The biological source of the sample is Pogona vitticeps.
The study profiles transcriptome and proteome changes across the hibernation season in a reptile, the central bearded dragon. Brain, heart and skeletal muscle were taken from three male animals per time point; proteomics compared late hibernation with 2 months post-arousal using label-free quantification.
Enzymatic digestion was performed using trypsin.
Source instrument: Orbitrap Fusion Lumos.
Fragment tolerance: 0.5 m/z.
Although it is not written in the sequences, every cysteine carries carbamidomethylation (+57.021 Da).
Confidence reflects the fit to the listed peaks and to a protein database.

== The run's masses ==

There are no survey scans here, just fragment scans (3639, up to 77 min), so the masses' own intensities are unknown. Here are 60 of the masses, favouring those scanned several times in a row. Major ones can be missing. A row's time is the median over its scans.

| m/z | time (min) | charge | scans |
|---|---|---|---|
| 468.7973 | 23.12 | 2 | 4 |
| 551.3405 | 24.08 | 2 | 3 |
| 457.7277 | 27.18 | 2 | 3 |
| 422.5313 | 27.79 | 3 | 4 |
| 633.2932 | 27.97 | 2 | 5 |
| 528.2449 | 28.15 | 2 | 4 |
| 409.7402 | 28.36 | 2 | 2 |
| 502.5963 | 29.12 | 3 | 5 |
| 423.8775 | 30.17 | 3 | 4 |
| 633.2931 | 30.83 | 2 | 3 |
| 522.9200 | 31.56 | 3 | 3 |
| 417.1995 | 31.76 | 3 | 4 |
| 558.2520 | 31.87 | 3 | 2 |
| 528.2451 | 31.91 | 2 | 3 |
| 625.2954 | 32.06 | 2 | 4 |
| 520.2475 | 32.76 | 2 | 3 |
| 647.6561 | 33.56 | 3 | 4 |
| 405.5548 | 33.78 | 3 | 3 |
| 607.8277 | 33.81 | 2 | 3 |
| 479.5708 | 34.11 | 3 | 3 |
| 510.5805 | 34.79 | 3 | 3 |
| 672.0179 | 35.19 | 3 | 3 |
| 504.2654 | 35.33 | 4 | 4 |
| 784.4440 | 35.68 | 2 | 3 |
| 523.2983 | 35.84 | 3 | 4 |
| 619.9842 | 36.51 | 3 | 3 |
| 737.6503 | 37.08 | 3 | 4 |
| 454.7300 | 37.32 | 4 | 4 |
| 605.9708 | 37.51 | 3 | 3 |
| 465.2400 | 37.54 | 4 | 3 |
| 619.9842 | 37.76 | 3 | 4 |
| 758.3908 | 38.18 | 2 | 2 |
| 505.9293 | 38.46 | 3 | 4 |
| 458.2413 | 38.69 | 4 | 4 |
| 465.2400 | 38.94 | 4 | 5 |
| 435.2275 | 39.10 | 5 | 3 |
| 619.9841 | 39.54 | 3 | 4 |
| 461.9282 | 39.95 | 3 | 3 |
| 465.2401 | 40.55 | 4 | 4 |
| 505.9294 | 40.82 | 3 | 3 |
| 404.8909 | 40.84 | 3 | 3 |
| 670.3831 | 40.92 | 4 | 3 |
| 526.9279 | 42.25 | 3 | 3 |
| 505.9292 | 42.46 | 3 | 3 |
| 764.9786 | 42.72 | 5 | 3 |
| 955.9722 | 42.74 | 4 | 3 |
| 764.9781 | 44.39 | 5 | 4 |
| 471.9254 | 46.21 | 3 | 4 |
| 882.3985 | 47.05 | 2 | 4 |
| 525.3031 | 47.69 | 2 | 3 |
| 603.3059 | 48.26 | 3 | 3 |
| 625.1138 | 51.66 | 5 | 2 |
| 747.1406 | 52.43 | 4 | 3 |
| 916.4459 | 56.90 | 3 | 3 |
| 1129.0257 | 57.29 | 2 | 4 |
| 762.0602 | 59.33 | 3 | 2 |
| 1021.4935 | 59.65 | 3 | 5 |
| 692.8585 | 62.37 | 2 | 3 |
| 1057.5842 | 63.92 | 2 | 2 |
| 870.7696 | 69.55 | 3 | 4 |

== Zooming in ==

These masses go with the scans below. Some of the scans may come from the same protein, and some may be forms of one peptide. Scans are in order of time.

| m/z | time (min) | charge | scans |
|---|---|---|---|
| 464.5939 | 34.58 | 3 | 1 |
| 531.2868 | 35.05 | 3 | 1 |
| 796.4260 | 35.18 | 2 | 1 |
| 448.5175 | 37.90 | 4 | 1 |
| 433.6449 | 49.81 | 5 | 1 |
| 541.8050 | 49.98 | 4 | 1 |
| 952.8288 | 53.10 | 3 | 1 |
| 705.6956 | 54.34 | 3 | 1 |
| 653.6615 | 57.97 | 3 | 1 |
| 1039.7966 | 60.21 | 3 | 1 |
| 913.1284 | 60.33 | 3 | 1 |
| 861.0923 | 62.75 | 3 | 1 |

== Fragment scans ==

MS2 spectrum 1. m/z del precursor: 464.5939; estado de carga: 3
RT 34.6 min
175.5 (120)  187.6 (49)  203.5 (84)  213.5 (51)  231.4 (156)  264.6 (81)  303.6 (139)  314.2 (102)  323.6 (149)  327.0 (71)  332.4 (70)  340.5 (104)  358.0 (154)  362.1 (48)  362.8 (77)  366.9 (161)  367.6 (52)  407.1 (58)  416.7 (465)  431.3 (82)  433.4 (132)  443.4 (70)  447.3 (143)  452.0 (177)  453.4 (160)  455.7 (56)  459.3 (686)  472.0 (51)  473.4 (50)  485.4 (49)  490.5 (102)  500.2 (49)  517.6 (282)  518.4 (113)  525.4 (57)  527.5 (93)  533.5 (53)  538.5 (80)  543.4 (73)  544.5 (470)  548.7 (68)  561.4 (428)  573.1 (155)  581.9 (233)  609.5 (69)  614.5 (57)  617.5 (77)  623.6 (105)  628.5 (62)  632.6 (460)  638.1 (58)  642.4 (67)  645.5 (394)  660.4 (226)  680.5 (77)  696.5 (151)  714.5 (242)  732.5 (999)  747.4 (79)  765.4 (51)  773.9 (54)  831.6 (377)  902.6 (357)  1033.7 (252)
Annotated peaks:
544.5 → y4
645.5 → y5
323.6 → y5^2
732.5 → y6
366.9 → y6^2
831.6 → y7
416.7 → y7^2
902.6 → y8
452.0 → y8^2
1033.7 → y9
517.6 → y9^2
581.9 → y10^2
632.6 → y11^2
561.4 → b5
660.4 → b6
747.4 → b7
609.5 → b11^2
527.5 → y4-17
628.5 → y5-17
714.5 → y6-18
358.0 → y6-18^2
573.1 → y10-18^2
623.6 → y11-18^2
543.4 → b5-18
642.4 → b6-18
Call: KTEMAVSTQIKR - firm, 99%

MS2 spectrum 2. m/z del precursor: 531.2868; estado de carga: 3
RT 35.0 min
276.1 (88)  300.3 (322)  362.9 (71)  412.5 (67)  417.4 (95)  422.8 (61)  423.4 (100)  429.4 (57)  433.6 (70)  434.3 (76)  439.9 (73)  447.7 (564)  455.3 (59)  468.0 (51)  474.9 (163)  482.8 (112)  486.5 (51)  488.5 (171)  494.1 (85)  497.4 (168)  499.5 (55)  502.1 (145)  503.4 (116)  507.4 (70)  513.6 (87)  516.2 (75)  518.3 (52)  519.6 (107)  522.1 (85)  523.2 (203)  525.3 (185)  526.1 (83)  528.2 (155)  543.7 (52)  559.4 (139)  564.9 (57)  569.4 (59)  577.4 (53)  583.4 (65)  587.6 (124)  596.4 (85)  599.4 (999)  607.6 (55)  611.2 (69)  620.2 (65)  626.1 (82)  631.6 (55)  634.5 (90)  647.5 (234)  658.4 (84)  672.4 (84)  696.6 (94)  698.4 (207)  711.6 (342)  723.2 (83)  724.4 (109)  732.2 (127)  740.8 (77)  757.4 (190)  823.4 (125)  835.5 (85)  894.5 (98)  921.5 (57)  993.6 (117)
Annotated peaks:
276.1 → y2
599.4 → y5
300.3 → y5^2
698.4 → y6
835.5 → y7
647.5 → y11^2
711.6 → y12^2
474.9 → y12^3
658.4 → b6
757.4 → b7
894.5 → b8
447.7 → b8^2
993.6 → b9
497.4 → b9^2
525.3 → prec-18^3
Call: AVKTEEVHVPPETR - firm, 99%

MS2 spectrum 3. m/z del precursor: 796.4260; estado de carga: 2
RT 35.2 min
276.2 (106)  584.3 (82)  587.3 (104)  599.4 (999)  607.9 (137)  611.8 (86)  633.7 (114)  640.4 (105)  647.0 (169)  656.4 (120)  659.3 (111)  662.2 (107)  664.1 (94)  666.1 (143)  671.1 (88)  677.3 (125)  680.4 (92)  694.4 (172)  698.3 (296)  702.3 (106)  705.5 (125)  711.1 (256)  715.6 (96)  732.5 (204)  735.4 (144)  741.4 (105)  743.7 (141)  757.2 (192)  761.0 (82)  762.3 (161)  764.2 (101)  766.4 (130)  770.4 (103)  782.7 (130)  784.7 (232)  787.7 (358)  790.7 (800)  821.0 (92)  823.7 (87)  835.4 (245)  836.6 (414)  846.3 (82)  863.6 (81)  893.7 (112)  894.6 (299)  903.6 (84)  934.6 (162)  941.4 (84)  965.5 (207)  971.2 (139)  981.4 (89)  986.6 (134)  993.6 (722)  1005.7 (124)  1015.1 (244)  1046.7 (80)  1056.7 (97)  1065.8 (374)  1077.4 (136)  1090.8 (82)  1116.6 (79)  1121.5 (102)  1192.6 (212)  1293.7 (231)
Same neutral mass as scan 2, at another charge and at about the same time. The peaks in common include that scan's b8, b9, y2, y5, y6 and y7.
Annotated peaks:
276.2 → y2
599.4 → y5
698.3 → y6
835.4 → y7
934.6 → y8
1192.6 → y10
1293.7 → y11
761.0 → y13^2
894.6 → b8
993.6 → b9
680.4 → y6-18
640.4 → b6-18
787.7 → prec-18^2
Call: AVKTEEVHVPPETR - firm, 99%

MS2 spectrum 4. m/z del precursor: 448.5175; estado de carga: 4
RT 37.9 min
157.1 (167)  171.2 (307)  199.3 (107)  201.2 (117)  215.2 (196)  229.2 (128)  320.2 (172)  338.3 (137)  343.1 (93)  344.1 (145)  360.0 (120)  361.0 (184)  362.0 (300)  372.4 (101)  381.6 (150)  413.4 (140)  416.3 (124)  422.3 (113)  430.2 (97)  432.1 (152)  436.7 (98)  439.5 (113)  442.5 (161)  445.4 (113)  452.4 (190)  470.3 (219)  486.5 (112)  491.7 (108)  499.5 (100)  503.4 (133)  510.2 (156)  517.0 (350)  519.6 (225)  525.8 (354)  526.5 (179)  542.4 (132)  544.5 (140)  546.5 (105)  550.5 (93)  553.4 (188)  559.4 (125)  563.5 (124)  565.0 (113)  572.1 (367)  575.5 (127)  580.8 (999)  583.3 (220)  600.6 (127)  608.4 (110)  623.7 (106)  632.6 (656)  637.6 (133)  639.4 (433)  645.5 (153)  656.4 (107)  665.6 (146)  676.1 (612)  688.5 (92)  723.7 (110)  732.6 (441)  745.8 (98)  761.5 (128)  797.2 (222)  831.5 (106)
Annotated peaks:
445.4 → y4
546.5 → y5
645.5 → y6
519.6 → y9^2
632.6 → y11^2
676.1 → y12^2
732.6 → y13^2
797.2 → y14^2
199.3 → b2
229.2 → y2-17
171.2 → a2
565.0 → b10-18^2 or y15^3
623.7 → b11^2 or y11-18^2
Call: VVELSPERHVVTKAVK - firm, 99%

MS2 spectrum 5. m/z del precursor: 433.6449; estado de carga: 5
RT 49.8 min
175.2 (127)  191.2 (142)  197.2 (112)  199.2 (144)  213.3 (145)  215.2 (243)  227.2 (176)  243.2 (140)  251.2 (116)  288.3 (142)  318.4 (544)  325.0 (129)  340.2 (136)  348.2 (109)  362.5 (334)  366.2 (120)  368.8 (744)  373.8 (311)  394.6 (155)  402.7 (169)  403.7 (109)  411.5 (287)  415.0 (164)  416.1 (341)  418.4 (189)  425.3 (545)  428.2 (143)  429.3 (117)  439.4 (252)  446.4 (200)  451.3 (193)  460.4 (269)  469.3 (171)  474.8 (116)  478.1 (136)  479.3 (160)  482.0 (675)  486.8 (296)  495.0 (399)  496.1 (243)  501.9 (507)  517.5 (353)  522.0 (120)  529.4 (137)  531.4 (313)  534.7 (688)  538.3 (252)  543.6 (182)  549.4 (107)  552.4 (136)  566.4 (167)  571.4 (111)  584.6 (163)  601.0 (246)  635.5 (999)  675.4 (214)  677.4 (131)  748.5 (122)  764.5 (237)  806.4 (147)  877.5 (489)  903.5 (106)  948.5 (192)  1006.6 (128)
Annotated peaks:
175.2 → y1
288.3 → y2
425.3 → y3
213.3 → y3^2
538.3 → y4
635.5 → y5
318.4 → y5^2
764.5 → y6
877.5 → y7
439.4 → y7^2
1006.6 → y8
552.4 → y9^2
368.8 → y9^3
416.1 → y11^3
549.4 → b5
677.4 → b6
806.4 → b7
460.4 → b8^2
531.4 → b10^2
486.8 → b9-18^2
Call: GTYRAKEIAAPELEPLHLR - firm, 99%

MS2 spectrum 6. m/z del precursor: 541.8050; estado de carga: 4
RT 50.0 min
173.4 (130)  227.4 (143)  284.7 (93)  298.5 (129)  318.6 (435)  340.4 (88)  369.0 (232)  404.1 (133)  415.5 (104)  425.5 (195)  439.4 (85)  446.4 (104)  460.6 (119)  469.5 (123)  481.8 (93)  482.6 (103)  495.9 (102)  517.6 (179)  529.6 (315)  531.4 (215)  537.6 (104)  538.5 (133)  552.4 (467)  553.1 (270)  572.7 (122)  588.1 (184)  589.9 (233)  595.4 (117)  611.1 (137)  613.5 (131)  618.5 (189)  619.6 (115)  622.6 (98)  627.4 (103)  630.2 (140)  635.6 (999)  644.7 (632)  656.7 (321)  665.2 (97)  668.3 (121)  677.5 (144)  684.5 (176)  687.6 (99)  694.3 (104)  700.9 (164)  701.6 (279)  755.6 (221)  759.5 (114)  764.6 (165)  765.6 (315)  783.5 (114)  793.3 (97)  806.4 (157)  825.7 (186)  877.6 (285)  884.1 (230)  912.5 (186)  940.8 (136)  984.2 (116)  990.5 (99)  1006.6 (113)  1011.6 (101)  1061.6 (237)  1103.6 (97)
The same neutral mass as scan 5, in a different charge state and at about the same time. Recurring here: scan 5's y4, y5, y5^2, y6, y7, y7^2, y8 and y9^2.
Annotated peaks:
425.5 → y3
538.5 → y4
635.6 → y5
318.6 → y5^2
764.6 → y6
877.6 → y7
439.4 → y7^2
1006.6 → y8
1103.6 → y9
552.4 → y9^2
588.1 → y10^2
677.5 → b6
806.4 → b7
460.6 → b8^2
990.5 → b9
495.9 → b9^2
1061.6 → b10
644.7 → b12^2
700.9 → b13^2
765.6 → b14^2
618.5 → y5-17
531.4 → b10^2 or b5-18
Call: GTYRAKEIAAPELEPLHLR - good, 90%

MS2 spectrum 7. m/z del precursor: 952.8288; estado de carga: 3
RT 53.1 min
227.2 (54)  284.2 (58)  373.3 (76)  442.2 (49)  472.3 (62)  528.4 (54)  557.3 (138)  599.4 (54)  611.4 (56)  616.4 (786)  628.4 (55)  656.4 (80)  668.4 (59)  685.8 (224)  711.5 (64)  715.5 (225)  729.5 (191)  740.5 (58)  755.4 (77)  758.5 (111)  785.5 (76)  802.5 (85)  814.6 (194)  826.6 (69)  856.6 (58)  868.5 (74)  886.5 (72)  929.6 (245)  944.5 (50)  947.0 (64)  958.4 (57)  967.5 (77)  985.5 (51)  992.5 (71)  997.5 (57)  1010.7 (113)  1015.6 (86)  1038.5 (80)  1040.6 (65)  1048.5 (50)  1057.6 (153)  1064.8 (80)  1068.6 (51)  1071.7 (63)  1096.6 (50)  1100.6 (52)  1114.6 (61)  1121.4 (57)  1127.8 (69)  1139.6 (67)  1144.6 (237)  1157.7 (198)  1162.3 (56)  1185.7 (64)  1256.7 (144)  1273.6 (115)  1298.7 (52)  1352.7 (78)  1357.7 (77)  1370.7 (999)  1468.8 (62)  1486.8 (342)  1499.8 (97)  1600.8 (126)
Annotated peaks:
616.4 → y6
715.5 → y7
814.6 → y8
929.6 → y9
1057.6 → y10
1144.6 → y11
1273.6 → y12
1370.7 → y13
685.8 → y13^2
1499.8 → y14
1600.8 → y15
967.5 → y18^2
1064.8 → y20^2
373.3 → b4
472.3 → b5
729.5 → b7
826.6 → b8
1010.7 → b10
1157.7 → b11
1256.7 → b12
1357.7 → b13
1486.8 → b14
1071.7 → b20^2
599.4 → y6-17
1040.6 → y10-17
1352.7 → y13-18
284.2 → b3-18
711.5 → b7-18
992.5 → b10-18
1139.6 → b11-18
1468.8 → b14-18
Call: STLAVKEPPSFVTEPESQDVVPGSTVR - firm, 99%

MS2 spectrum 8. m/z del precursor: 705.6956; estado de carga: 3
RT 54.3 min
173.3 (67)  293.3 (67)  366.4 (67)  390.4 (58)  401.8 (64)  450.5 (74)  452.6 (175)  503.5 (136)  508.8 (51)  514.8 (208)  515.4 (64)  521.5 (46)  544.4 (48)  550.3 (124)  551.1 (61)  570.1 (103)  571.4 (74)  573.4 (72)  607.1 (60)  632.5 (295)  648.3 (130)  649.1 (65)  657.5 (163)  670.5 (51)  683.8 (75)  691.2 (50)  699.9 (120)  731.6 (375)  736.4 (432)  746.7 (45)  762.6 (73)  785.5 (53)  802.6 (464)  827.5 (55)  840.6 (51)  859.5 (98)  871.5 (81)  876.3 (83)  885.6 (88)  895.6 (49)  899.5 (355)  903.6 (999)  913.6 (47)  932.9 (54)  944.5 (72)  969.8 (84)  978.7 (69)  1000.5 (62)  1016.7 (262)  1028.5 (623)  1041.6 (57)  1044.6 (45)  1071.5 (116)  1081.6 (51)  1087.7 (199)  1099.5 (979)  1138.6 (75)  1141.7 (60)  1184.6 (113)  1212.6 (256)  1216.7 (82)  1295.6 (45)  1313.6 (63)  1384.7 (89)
Annotated peaks:
390.4 → y3
503.5 → y4
632.5 → y5
731.6 → y6
366.4 → y6^2
802.6 → y7
401.8 → y7^2
903.6 → y8
452.6 → y8^2
1016.7 → y9
508.8 → y9^2
1087.7 → y10
544.4 → y10^2
1216.7 → y11
573.4 → b5
736.4 → b6
899.5 → b7
450.5 → b7^2
1028.5 → b8
514.8 → b8^2
1099.5 → b9
550.3 → b9^2
1212.6 → b10
607.1 → b10^2
1313.6 → b11
657.5 → b11^2
1384.7 → b12
785.5 → y7-17
885.6 → y8-18
1081.6 → b9-18
1295.6 → b11-18
683.8 → b12-18^2
871.5 → a7
1000.5 → a8
1071.5 → a9
1184.6 → a10
699.9 → prec-18^3
Call: RTEEGYYEAITAVELKSR - firm, 99%

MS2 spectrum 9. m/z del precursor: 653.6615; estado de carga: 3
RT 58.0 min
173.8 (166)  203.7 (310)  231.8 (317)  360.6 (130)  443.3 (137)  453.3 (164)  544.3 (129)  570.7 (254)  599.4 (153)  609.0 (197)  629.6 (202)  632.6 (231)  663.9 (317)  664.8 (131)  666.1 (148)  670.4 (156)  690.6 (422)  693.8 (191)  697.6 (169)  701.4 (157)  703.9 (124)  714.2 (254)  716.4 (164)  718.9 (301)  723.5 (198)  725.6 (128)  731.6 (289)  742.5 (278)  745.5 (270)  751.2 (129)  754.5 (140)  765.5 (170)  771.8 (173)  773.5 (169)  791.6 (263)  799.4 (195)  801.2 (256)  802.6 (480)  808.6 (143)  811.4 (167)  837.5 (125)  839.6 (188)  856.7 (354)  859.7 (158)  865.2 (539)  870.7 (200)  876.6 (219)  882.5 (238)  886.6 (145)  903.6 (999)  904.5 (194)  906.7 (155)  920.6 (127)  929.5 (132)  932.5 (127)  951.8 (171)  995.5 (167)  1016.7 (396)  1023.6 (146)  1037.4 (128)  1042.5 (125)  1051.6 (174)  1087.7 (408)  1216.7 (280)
Against scan 8, this peptide measures about 156.10 Da lighter. The peaks in common include scan 8's y6, y7, y8, y9, y10, y10^2 and y11.
Annotated peaks:
731.6 → y6
802.6 → y7
903.6 → y8
1016.7 → y9
1087.7 → y10
544.3 → y10^2
1216.7 → y11
609.0 → y11^2
690.6 → y12^2
865.2 → y15^2
929.5 → y16^2
886.6 → y8-17
904.5 → y8 13C
Call: TEEGYYEAITAVELKSR - firm, 99%

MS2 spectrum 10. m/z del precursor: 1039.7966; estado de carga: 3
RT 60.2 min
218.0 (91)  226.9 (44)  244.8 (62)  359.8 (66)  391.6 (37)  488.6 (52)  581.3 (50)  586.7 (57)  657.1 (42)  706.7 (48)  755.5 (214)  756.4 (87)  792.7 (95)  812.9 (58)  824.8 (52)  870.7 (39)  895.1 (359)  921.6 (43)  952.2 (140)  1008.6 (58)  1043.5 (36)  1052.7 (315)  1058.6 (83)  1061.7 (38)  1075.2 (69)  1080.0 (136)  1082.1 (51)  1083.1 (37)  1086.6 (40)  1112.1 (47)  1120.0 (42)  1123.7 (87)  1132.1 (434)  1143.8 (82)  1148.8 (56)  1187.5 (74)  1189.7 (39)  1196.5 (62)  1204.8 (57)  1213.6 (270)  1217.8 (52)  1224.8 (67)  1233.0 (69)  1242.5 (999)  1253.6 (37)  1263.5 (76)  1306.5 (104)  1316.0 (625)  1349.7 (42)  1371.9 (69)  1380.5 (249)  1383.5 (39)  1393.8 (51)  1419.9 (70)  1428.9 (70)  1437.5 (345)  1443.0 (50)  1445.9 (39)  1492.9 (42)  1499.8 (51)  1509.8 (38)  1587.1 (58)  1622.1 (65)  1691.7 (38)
Annotated peaks:
792.7 → y7
1509.8 → y13
755.5 → y13^2
812.9 → y14^2
952.2 → y16^2
1008.6 → y17^2
1132.1 → y19^2
1213.6 → y20^2
1242.5 → y21^2
1316.0 → y22^2
1380.5 → y23^2
1437.5 → y24^2
1143.8 → y10-17
1306.5 → y11-17 or y22-18^2
Call: MINEFGYCSLDYDVSYPRDSGVITCR - good, 90%

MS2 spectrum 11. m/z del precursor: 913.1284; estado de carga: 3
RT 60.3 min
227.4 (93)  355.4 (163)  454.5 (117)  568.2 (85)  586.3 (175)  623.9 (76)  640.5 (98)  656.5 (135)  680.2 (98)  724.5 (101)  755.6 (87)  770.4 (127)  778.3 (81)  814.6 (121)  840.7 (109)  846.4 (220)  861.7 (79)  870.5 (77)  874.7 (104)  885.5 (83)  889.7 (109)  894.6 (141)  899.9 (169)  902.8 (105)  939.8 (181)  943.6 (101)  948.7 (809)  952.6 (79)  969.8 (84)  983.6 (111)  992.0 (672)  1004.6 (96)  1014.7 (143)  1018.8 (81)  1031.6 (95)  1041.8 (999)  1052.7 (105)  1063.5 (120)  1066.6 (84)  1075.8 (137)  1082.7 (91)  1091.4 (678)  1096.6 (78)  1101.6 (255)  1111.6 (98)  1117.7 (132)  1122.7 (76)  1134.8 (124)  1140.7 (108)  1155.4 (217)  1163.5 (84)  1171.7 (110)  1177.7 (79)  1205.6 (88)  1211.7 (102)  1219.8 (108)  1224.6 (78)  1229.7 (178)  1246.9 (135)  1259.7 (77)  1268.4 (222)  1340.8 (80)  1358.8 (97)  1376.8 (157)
Annotated peaks:
724.5 → y5
1211.7 → y10
778.3 → y13^2
568.2 → y14^3
899.9 → y15^2
948.7 → y16^2
992.0 → y17^2
1041.8 → y18^2
1091.4 → y19^2
1155.4 → y20^2
1219.8 → y21^2
1268.4 → y22^2
889.7 → y23^3
Call: AMPEKVVSPPFPFVETAADTYERR - firm, 99%

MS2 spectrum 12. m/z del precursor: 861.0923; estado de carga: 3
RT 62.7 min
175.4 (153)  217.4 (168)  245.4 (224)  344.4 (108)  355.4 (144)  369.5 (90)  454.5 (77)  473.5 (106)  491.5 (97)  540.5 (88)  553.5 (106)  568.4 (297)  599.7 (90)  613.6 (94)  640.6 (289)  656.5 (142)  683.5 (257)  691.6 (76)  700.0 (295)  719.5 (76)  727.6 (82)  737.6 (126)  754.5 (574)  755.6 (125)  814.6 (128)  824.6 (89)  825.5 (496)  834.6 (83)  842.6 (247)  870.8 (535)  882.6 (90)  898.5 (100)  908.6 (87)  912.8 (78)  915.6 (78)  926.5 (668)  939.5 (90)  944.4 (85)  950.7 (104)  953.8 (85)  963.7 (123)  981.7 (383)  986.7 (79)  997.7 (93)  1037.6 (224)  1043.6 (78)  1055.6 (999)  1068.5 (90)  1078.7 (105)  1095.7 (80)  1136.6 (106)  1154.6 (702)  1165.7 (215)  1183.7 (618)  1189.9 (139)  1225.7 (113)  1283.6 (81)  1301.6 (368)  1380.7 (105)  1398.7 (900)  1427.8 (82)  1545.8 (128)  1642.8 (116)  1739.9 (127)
Against scan 11, this peptide measures about 156.11 Da lighter. Moved by the same mass, divided by the ion's charge: that scan's y5 to 568.4 (y4 here), y10 to 1055.6 (y9 here), y13^2 to 700.0 (y12^2 here), y16^2 to 870.8 (y15^2 here), y18^2 to 963.7 (y17^2 here).
Annotated peaks:
568.4 → y4
683.5 → y5
754.5 → y6
825.5 → y7
926.5 → y8
1055.6 → y9
1154.6 → y10
1301.6 → y11
1398.7 → y12
700.0 → y12^2
1545.8 → y13
1642.8 → y14
1739.9 → y15
870.8 → y15^2
963.7 → y17^2
656.5 → b6
842.6 → b8
939.5 → b9
1183.7 → b11
1427.8 → b13
908.6 → y8-18
1037.6 → y9-18
1136.6 → y10-18
737.6 → b7-18
824.6 → b8-18
814.6 → a8
Call: AMPEKVVSPPFPFVETAADTYER - firm, 99%

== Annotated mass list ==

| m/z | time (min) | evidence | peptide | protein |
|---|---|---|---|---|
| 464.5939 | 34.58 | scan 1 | KTEMAVSTQIKR | TTN |
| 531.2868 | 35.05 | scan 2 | AVKTEEVHVPPETR | TTN |
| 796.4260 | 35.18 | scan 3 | AVKTEEVHVPPETR | TTN |
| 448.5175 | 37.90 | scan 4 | VVELSPERHVVTKAVK | TTN |
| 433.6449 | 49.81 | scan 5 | GTYRAKEIAAPELEPLHLR | TTN |
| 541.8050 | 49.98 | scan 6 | GTYRAKEIAAPELEPLHLR | TTN |
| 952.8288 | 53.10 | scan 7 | STLAVKEPPSFVTEPESQDVVPGSTVR | TTN |
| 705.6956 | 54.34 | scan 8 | RTEEGYYEAITAVELKSR | TTN |
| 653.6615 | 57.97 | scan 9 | TEEGYYEAITAVELKSR | TTN |
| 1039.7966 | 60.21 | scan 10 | MINEFGYCSLDYDVSYPRDSGVITCR | TTN |
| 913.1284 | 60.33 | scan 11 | AMPEKVVSPPFPFVETAADTYERR | TTN |
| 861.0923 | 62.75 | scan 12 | AMPEKVVSPPFPFVETAADTYER | TTN |

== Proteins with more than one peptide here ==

- Scans 1, 2, 3, 4, 5, 6, 7, 8, 9, 10, 11 and 12: 10 peptides of Titin (TTN, A0ABM5EUM0). These scans cover residues 714-740, 746-757, 835-858, 1612-1630, 1700-1725, 1950-1967 and 5392-5418 of its 35318 residues.